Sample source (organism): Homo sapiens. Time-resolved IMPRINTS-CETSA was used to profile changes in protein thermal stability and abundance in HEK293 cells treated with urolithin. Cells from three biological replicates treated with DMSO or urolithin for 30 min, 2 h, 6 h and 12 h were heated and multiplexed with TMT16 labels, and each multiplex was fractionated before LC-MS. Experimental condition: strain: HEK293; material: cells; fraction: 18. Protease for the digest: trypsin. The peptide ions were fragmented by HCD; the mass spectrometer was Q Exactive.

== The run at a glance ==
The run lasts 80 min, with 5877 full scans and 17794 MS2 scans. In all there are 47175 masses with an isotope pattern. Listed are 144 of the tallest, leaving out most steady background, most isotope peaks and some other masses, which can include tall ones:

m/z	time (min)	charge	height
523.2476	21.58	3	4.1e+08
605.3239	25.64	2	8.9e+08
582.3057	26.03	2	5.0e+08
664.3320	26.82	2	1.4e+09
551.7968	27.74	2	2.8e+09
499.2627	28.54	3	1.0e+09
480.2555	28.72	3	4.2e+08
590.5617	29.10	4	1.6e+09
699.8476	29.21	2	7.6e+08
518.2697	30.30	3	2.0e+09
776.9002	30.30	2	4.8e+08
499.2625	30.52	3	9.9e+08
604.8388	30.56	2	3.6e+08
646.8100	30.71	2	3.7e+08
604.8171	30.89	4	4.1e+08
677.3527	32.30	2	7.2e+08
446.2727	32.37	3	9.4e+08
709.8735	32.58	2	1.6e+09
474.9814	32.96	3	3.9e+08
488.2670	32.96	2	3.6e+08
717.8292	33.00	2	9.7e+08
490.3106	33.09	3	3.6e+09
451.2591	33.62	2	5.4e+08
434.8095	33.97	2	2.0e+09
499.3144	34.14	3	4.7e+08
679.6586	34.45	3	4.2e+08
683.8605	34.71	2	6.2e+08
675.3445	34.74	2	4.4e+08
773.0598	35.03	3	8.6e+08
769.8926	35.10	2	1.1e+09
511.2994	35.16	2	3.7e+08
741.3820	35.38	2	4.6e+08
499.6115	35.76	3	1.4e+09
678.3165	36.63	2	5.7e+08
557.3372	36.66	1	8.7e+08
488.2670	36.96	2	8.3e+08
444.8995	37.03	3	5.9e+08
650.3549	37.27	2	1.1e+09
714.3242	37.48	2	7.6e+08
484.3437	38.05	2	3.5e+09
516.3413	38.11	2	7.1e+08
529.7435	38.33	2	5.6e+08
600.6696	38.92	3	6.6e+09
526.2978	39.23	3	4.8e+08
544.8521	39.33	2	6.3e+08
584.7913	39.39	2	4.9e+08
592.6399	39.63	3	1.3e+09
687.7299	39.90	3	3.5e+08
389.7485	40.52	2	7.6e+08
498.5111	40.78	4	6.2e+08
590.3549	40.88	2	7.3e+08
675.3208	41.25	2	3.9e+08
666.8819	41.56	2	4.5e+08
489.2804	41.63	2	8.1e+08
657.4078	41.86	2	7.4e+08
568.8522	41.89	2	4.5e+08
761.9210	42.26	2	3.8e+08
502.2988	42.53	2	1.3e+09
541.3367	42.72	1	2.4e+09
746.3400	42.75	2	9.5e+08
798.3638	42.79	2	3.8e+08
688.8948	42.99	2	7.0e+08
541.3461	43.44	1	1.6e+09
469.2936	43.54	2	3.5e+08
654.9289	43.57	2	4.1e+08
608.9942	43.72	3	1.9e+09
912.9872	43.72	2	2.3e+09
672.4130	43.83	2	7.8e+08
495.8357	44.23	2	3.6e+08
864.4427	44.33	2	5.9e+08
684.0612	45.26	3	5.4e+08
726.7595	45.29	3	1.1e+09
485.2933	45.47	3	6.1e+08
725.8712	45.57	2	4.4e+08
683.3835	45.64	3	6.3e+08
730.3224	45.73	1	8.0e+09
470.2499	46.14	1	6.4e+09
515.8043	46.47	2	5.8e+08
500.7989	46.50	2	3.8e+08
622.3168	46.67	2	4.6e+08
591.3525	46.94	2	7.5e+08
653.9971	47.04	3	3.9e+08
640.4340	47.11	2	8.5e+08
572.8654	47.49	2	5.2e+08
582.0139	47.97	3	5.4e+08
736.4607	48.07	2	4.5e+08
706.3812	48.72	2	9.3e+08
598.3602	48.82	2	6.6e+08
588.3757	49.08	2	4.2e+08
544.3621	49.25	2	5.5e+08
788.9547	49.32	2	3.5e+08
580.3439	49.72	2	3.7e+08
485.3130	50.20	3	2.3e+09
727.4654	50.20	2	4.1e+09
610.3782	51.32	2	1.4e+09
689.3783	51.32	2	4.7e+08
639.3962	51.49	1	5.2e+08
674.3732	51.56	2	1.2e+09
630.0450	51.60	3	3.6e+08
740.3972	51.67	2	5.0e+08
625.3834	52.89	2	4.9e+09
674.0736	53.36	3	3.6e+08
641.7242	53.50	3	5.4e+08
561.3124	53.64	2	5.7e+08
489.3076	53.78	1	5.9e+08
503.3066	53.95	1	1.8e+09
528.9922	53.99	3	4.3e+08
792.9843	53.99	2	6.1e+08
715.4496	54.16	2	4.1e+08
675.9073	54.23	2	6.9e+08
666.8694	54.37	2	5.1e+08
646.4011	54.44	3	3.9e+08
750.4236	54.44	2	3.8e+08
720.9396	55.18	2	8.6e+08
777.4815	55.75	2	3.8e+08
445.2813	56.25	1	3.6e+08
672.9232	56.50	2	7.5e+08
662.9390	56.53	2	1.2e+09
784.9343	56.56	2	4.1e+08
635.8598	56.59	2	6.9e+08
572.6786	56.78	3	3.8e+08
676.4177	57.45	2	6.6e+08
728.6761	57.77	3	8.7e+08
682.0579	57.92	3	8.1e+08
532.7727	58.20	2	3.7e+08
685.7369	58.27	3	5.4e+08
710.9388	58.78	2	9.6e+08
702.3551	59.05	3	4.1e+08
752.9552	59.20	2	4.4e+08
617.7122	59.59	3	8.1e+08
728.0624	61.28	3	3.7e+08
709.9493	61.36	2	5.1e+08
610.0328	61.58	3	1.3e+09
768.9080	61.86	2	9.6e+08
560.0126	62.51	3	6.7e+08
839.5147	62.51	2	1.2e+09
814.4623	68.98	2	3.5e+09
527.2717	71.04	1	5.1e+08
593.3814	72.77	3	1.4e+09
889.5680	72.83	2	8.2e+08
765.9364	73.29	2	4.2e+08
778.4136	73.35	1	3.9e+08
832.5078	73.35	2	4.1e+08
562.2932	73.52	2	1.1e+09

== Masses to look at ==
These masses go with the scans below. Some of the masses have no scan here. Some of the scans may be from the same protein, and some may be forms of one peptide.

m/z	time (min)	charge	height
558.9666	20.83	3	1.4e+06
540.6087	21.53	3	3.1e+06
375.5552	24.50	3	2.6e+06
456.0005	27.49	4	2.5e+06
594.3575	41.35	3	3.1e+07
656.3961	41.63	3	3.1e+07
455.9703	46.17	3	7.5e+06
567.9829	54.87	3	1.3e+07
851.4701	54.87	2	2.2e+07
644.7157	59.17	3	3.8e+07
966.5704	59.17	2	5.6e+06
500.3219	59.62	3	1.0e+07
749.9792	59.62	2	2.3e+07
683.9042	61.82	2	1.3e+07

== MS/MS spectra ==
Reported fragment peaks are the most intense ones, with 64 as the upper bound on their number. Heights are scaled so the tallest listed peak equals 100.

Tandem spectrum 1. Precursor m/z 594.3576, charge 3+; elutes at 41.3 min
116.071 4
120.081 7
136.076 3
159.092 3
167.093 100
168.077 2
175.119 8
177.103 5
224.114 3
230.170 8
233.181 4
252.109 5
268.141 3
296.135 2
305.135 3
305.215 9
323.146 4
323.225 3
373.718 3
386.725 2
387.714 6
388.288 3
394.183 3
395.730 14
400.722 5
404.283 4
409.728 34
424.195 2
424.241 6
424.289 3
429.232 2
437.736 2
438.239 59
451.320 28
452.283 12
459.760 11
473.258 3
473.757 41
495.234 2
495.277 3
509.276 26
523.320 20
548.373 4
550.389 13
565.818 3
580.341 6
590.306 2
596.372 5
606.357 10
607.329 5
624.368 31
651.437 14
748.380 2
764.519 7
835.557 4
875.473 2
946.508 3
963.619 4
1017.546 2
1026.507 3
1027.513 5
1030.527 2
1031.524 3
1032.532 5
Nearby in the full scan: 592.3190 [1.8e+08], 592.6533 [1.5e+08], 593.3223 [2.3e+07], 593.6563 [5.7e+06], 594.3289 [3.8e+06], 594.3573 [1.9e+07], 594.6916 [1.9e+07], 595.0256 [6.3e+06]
ID: (tmtpro)-FATH(cam)GAALTVK(tmtpro) (prob. 90%)
Interpreted peaks: 451.320: y1 +K(tmtpro) | 550.389: y2 +V | 651.437: y3 +T | 764.519: y4 +L | 835.557: y5 +A | 963.619: y7 +GA | 452.283: b1 +(tmtpro)-F | 523.320: b2 +A | 624.368: b3 +T | 409.728: b4²⁺ +H(cam) | 875.473: b5 +G | 438.239: b5²⁺ | 946.508: b6 +A | 473.757: b6²⁺ | 1017.546: b7 +A | 509.276: b7²⁺ | 565.818: b8²⁺ +L | 606.357: b3-H2O | 400.722: b4-H2O²⁺ | 429.232: b5-H2O²⁺ | 424.289: a1 | 596.372: a3 | 224.114: internal-H(cam)G-CO | 252.109: internal-H(cam)G | 268.141: internal-TH(cam)-CO | 296.135: internal-TH(cam) | 323.146: internal-H(cam)GA | 394.183: internal-H(cam)GAA | 424.195: internal-ATH(cam)G | 120.081: immonium F | 305.215: intact tag

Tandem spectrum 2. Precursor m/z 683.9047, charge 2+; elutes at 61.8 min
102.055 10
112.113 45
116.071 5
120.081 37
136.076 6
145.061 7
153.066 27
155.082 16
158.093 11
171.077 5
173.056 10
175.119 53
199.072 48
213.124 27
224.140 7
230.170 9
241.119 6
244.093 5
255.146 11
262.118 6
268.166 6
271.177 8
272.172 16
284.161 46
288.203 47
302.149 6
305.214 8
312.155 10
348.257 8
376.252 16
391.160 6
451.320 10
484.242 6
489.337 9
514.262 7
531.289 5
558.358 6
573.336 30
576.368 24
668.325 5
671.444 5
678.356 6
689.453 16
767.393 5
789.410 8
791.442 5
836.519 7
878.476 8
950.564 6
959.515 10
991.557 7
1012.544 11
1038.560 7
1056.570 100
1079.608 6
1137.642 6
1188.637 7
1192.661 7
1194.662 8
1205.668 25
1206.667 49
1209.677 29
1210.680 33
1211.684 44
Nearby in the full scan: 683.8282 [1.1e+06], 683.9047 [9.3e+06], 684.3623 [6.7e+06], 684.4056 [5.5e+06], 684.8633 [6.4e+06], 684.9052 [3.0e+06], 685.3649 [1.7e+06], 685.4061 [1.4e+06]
ID: (tmtpro)-ALSIFNELR (prob. 99%)
Interpreted peaks: 175.119: y1 +R | 288.203: y2 +L | 531.289: y4 +NE | 678.356: y5 +F | 791.442: y6 +I | 878.476: y7 +S | 991.557: y8 +L | 376.252: b1 +(tmtpro)-A | 489.337: b2 +L | 576.368: b3 +S | 689.453: b4 +I | 836.519: b5 +F | 950.564: b6 +N | 1079.608: b7 +E | 158.093: y1-NH3 | 271.177: y2-NH3 | 514.262: y4-NH3 | 558.358: b3-H2O | 671.444: b4-H2O | 348.257: a1 | 391.160: internal-FNE | 102.055: immonium E | 120.081: immonium F | 305.214: intact tag

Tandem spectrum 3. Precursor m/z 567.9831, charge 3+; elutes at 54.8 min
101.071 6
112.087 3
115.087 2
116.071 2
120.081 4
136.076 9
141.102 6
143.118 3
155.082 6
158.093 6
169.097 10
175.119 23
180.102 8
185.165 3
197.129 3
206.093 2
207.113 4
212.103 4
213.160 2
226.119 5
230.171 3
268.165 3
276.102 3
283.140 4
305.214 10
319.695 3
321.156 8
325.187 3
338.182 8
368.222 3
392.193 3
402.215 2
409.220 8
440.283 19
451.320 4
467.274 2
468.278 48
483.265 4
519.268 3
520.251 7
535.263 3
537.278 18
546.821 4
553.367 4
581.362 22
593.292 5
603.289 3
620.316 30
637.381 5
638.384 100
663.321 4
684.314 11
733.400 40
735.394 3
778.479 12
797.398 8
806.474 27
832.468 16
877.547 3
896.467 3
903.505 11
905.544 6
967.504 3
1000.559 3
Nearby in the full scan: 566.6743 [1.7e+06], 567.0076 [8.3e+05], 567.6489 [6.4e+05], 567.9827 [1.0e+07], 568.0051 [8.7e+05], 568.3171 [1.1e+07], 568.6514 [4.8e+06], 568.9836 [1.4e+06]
ID: (tmtpro)-YLGPAVLM(ox)QAYR (prob. 99%)
Interpreted peaks: 175.119: y1 +R | 338.182: y2 +Y | 409.220: y3 +A | 537.278: y4 +Q | 684.314: y5 +M(ox) | 797.398: y6 +L | 896.467: y7 +V | 967.504: y8 +A | 468.278: b1 +(tmtpro)-Y | 581.362: b2 +L | 638.384: b3 +G | 806.474: b5 +PA | 905.544: b6 +V | 158.093: y1-NH3 | 321.156: y2-NH3 | 392.193: y3-NH3 | 519.268: y4-H2O | 520.251: y4-NH3 | 620.316: y5-CH4SO | 733.400: y6-CH4SO | 832.468: y7-CH4SO | 903.505: y8-CH4SO | 1000.559: y9-CH4SO | 440.283: a1 | 553.367: a2 | 778.479: a5 | 877.547: a6 | 141.102: internal-PA-CO | 155.082: internal-GP | 169.097: internal-PA | 185.165: internal-VL-CO | 213.160: internal-VL | 226.119: internal-GPA | 268.165: internal-LGP | 276.102: internal-M(ox)Q | 325.187: internal-GPAV | 101.071: immonium Q | 112.087: immonium R-NH3 | 136.076: immonium Y | 305.214: intact tag

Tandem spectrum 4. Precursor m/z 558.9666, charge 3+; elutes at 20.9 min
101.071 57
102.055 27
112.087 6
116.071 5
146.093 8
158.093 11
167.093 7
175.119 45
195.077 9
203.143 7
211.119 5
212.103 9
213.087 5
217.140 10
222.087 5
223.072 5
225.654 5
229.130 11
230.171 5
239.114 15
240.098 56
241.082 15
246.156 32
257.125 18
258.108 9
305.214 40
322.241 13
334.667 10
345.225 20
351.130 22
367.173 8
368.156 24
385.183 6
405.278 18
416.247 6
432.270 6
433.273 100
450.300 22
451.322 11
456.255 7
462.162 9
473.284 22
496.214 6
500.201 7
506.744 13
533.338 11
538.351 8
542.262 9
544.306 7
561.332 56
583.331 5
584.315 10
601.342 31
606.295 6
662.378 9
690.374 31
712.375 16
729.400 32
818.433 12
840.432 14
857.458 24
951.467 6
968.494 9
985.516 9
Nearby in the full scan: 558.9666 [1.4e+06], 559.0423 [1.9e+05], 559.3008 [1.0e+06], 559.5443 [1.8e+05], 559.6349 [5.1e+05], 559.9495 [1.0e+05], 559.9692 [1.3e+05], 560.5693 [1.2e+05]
ID: (tmtpro)-QQEQQQQQVAR (prob. 99%)
Interpreted peaks: 175.119: y1 +R | 246.156: y2 +A | 345.225: y3 +V | 473.284: y4 +Q | 601.342: y5 +Q | 729.400: y6 +Q | 857.458: y7 +Q | 985.516: y8 +Q | 433.273: b1 +(tmtpro)-Q | 561.332: b2 +Q | 690.374: b3 +E | 818.433: b4 +Q | 158.093: y1-NH3 | 229.130: y2-NH3 | 456.255: y4-NH3 | 584.315: y5-NH3 | 712.375: y6-NH3 | 840.432: y7-NH3 | 968.494: y8-NH3 | 544.306: b2-NH3 | 405.278: a1 | 533.338: a2 | 662.378: a3 | 240.098: internal-QE-H2O | 257.125: internal-QQ | 258.108: internal-QE | 385.183: internal-QQQ | 101.071: immonium Q | 102.055: immonium E | 112.087: immonium R-NH3 | 305.214: intact tag

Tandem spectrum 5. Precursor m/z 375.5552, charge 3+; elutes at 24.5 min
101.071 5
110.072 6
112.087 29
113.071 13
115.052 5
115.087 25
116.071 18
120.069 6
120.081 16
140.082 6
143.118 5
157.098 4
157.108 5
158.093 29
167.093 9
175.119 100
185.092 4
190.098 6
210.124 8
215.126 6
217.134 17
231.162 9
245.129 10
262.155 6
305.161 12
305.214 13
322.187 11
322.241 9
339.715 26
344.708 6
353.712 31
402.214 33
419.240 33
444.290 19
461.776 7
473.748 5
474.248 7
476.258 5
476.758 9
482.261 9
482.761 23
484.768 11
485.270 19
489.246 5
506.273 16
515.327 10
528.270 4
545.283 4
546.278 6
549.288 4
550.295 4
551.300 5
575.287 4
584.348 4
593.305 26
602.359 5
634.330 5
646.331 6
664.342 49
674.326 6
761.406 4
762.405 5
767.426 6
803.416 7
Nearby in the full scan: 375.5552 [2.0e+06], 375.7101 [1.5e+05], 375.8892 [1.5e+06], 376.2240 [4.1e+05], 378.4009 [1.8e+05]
ID: (tmtpro)-RASSPFR (prob. 99%)
Interpreted peaks: 175.119: y1 +R | 322.187: y2 +F | 419.240: y3 +P | 210.124: y3²⁺ | 506.273: y4 +S | 593.305: y5 +S | 664.342: y6 +A | 231.162: b1²⁺ +(tmtpro)-R | 353.712: b4²⁺ +ASS | 157.108: y1-H2O | 158.093: y1-NH3 | 305.161: y2-NH3 | 402.214: y3-NH3 | 489.246: y4-NH3 | 245.129: y4-NH3²⁺ | 646.331: y6-H2O | 515.327: b2-NH3 | 602.359: b3-NH3 | 344.708: b4-H2O²⁺ | 157.098: internal-SP-CO | 185.092: internal-SP | 112.087: immonium R-NH3 | 120.081: immonium F | 305.214: intact tag

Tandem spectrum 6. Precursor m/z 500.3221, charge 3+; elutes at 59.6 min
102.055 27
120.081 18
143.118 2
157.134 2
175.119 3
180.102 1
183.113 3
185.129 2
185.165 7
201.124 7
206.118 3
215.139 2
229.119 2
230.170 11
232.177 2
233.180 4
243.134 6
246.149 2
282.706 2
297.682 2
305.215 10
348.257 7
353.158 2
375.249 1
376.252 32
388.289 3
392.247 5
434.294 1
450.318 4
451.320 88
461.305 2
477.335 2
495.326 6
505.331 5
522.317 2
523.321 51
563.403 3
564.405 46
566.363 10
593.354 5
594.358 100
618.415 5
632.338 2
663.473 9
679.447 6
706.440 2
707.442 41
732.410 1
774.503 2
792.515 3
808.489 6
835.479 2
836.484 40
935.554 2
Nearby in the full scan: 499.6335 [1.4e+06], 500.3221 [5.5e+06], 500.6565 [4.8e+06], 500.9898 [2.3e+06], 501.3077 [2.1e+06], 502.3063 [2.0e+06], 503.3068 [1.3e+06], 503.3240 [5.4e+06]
ID: (tmtpro)-AFALEVIK(tmtpro) (prob. 99%)
Interpreted peaks: 451.320: y1 +K(tmtpro) | 564.405: y2 +I | 282.706: y2²⁺ | 663.473: y3 +V | 792.515: y4 +E | 376.252: b1 +(tmtpro)-A | 523.321: b2 +F | 594.358: b3 +A | 707.442: b4 +L | 836.484: b5 +E | 935.554: b6 +V | 434.294: y1-NH3 | 774.503: y4-H2O | 348.257: a1 | 495.326: a2 | 566.363: a3 | 679.447: a4 | 808.489: a5 | 157.134: internal-AL-CO | 185.129: internal-AL | 201.124: internal-EV-CO | 215.139: internal-LE-CO | 229.119: internal-EV | 243.134: internal-LE | 102.055: immonium E | 120.081: immonium F | 305.215: intact tag

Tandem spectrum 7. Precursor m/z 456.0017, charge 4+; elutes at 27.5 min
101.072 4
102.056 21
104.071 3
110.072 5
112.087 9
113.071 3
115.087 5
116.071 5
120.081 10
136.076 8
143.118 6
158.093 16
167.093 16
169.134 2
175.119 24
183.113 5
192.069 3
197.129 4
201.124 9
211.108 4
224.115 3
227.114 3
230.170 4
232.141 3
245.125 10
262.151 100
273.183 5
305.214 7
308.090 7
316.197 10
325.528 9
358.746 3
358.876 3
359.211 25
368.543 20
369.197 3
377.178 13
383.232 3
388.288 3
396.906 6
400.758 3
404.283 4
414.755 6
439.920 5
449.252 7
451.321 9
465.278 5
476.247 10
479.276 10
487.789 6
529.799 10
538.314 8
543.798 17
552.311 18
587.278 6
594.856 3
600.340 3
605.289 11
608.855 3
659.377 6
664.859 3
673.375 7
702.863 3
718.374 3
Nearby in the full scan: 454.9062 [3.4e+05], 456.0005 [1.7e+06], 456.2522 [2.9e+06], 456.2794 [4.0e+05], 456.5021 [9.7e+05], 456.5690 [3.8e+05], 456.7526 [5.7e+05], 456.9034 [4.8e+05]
ID: (tmtpro)-RVREEEIEVDSR (prob. 99%)
Interpreted peaks: 175.119: y1 +R | 262.151: y2 +S | 377.178: y3 +D | 476.247: y4 +V | 605.289: y5 +E | 718.374: y6 +I | 358.746: b3²⁺ +(tmtpro)-RVR | 487.789: b5²⁺ +EE | 325.528: b5³⁺ | 552.311: b6²⁺ +E | 368.543: b6³⁺ | 608.855: b7²⁺ +I | 673.375: b8²⁺ +E | 449.252: b8³⁺ | 158.093: y1-NH3 | 245.125: y2-NH3 | 587.278: y5-H2O | 414.755: b4-NH3²⁺ | 479.276: b5-NH3²⁺ | 543.798: b6-NH3²⁺ | 600.340: b7-NH3²⁺ | 664.859: b8-NH3²⁺ | 102.056: immonium E | 112.087: immonium R-NH3 | 305.214: intact tag

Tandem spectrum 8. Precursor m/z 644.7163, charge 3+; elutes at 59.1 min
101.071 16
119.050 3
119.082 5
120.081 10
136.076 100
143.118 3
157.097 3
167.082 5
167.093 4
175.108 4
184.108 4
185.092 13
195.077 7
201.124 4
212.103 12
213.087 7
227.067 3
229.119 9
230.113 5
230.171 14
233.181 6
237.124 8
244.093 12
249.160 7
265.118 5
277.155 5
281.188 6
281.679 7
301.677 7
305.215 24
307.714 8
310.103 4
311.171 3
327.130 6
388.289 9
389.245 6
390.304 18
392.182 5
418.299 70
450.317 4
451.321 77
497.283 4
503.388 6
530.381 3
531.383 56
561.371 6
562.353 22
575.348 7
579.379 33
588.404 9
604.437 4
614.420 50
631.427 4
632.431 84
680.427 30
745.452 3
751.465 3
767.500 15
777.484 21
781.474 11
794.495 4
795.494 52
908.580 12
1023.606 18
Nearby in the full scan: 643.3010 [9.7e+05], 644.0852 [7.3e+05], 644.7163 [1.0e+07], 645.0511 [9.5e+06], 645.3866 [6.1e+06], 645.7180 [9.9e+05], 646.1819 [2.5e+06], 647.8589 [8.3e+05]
ID: (tmtpro)-LITYLDQTTQK(tmtpro) (prob. 99%)
Interpreted peaks: 451.321: y1 +K(tmtpro) | 579.379: y2 +Q | 680.427: y3 +T | 781.474: y4 +T | 418.299: b1 +(tmtpro)-L | 531.383: b2 +I | 632.431: b3 +T | 795.494: b4 +Y | 908.580: b5 +L | 1023.606: b6 +D | 561.371: y2-H2O | 562.353: y2-NH3 | 281.679: y2-NH3²⁺ | 614.420: b3-H2O | 777.484: b4-H2O | 390.304: a1 | 503.388: a2 | 604.437: a3 | 767.500: a4 | 201.124: internal-LD-CO | 212.103: internal-QT-H2O | 229.119: internal-LD | 230.113: internal-QT | 237.124: internal-TY-CO | 244.093: internal-DQ | 249.160: internal-YL-CO | 265.118: internal-TY | 277.155: internal-YL | 392.182: internal-YLD | 101.071: immonium Q | 136.076: immonium Y | 305.215: intact tag

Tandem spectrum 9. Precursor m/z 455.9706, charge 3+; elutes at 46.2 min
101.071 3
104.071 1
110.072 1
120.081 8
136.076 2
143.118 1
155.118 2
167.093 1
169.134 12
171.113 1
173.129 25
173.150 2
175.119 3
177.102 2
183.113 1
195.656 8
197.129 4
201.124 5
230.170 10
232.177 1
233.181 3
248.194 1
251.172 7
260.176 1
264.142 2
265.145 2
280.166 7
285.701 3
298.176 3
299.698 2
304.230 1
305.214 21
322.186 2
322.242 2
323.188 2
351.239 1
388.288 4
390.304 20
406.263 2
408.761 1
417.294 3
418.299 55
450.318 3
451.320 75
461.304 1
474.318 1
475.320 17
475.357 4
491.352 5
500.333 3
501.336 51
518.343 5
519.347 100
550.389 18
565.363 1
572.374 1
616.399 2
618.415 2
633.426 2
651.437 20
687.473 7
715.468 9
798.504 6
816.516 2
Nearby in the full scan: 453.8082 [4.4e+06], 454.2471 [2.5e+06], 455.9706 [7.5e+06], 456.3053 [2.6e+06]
ID: (tmtpro)-ITPVTVK(tmtpro) (prob. 99%)
Interpreted peaks: 451.320: y1 +K(tmtpro) | 550.389: y2 +V | 651.437: y3 +T | 418.299: b1 +(tmtpro)-I | 519.347: b2 +T | 616.399: b3 +P | 715.468: b4 +V | 816.516: b5 +T | 633.426: y3-H2O | 501.336: b2-H2O | 798.504: b5-H2O | 390.304: a1 | 491.352: a2 | 687.473: a4 | 169.134: internal-PV-CO | 173.129: internal-VT-CO | 183.113: internal-VT-H2O | 197.129: internal-PV | 201.124: internal-VT | 280.166: internal-TPV-H2O | 298.176: internal-TPV | 305.214: intact tag

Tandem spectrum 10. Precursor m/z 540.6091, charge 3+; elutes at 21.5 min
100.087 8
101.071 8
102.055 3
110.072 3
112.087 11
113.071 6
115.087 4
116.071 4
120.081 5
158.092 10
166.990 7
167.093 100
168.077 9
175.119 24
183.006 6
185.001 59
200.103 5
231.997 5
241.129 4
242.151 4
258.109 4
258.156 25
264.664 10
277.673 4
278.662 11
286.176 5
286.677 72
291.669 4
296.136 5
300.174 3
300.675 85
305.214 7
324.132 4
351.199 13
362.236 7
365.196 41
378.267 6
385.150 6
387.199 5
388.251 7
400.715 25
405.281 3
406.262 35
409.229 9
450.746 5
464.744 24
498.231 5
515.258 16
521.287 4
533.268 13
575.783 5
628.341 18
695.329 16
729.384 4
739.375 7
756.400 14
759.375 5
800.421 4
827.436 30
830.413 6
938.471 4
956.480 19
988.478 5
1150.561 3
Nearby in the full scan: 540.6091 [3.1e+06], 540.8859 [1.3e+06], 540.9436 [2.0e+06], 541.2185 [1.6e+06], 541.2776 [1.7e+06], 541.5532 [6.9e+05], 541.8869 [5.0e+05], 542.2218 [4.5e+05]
ID: unknown

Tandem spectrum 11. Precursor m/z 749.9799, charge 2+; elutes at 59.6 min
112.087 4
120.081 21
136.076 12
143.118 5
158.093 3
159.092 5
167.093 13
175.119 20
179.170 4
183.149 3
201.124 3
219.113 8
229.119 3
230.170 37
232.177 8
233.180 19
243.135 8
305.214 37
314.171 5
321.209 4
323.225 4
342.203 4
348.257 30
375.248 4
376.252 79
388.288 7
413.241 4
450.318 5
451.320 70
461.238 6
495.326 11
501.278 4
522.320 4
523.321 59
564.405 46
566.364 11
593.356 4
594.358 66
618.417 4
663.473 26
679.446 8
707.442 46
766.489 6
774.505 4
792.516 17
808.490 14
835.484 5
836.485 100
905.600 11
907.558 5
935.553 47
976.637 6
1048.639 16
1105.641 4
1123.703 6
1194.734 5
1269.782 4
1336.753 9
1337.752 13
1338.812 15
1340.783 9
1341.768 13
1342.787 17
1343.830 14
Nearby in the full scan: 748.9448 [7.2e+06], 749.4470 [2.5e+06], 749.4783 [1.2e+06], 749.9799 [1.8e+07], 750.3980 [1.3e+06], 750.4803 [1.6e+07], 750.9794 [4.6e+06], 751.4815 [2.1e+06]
The same neutral mass as scan 6, at another charge and at about the same time. Recurring here: scan 6's b3, b4, b5, b6, y1, y2, y3 and y4.
ID: (tmtpro)-AFALEVIK(tmtpro) (prob. 99%)
Interpreted peaks: 451.320: y1 +K(tmtpro) | 564.405: y2 +I | 663.473: y3 +V | 792.516: y4 +E | 905.600: y5 +L | 976.637: y6 +A | 1123.703: y7 +F | 376.252: b1 +(tmtpro)-A | 523.321: b2 +F | 594.358: b3 +A | 707.442: b4 +L | 836.485: b5 +E | 935.553: b6 +V | 1048.639: b7 +I | 774.505: y4-H2O | 348.257: a1 | 495.326: a2 | 566.364: a3 | 679.446: a4 | 808.490: a5 | 907.558: a6 | 201.124: internal-EV-CO | 219.113: internal-FA | 229.119: internal-EV | 243.135: internal-LE | 314.171: internal-ALE | 342.203: internal-LEV | 413.241: internal-ALEV | 461.238: internal-FALE | 120.081: immonium F | 305.214: intact tag

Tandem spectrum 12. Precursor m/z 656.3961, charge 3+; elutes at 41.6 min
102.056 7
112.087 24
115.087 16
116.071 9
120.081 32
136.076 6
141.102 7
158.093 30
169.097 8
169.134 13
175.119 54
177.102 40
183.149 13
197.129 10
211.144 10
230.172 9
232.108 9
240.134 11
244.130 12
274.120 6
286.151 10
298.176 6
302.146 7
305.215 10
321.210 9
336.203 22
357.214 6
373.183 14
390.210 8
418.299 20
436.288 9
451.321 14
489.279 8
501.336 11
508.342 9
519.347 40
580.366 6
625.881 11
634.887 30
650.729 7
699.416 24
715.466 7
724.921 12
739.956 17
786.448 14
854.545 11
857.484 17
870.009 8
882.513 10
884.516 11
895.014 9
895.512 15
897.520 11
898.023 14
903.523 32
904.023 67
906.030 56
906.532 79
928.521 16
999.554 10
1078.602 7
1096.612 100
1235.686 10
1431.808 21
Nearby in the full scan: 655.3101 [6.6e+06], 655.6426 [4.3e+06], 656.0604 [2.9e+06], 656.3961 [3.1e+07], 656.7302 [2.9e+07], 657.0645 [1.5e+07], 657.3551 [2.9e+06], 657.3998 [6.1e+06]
ID: (tmtpro)-LTPVRPAAASPIVSGAR (prob. 99%)
Interpreted peaks: 175.119: y1 +R | 390.210: y4 +SGA | 489.279: y5 +V | 699.416: y7 +PI | 786.448: y8 +S | 857.484: y9 +A | 928.521: y10 +A | 999.554: y11 +A | 1096.612: y12 +P | 724.921: y15²⁺ +PVR | 418.299: b1 +(tmtpro)-L | 519.347: b2 +T | 715.466: b4 +PV | 436.288: b5²⁺ +R | 634.887: b10²⁺ | 739.956: b12²⁺ +PI | 158.093: y1-NH3 | 286.151: y3-NH3 | 373.183: y4-NH3 | 1078.602: y12-H2O | 1235.686: y13-NH3 | 1431.808: y15-NH3 | 501.336: b2-H2O | 854.545: b5-NH3 | 625.881: b10-H2O²⁺ | 141.102: internal-PA-CO | 169.097: internal-PA | 169.134: internal-PV-CO | 183.149: internal-PI-CO | 197.129: internal-PV | 211.144: internal-PI | 240.134: internal-PAA | 244.130: internal-VSG | 298.176: internal-TPV | 357.214: internal-IVSG | 112.087: immonium R-NH3 | 305.215: intact tag

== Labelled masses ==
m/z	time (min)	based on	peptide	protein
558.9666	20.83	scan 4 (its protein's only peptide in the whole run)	(tmtpro)-QQEQQQQQVAR	GOLIM4 (rests on one peptide)
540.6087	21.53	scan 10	unassigned	-
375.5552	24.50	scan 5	(tmtpro)-RASSPFR	NOLC1
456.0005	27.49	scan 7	(tmtpro)-RVREEEIEVDSR	NOLC1
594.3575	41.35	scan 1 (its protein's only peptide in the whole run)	(tmtpro)-FATH(cam)GAALTVK(tmtpro)	PSPC1 (rests on one peptide)
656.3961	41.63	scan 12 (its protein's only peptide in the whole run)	(tmtpro)-LTPVRPAAASPIVSGAR	KDM2A (rests on one peptide)
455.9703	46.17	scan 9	(tmtpro)-ITPVTVK(tmtpro)	NOLC1
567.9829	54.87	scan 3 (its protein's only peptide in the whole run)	(tmtpro)-YLGPAVLM(ox)QAYR	SDHB (rests on one peptide)
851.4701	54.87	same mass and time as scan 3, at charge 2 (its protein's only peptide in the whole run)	(tmtpro)-YLGPAVLM(ox)QAYR	SDHB (rests on one peptide)
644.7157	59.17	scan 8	(tmtpro)-LITYLDQTTQK(tmtpro)	CUL4B
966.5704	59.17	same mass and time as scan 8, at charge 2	(tmtpro)-LITYLDQTTQK(tmtpro)	CUL4B
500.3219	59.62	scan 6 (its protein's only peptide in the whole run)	(tmtpro)-AFALEVIK(tmtpro)	PPA2 (rests on one peptide)
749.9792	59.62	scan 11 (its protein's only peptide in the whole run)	(tmtpro)-AFALEVIK(tmtpro)	PPA2 (rests on one peptide)
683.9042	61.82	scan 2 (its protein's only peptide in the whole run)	(tmtpro)-ALSIFNELR	CDC23 (rests on one peptide)

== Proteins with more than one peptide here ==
- Scans 5, 7 and 9: 3 peptides of Nucleolar and coiled-body phosphoprotein 1 (NOLC1, Q14978). These scans cover residues 187-193 and 620-638 of its 699 residues.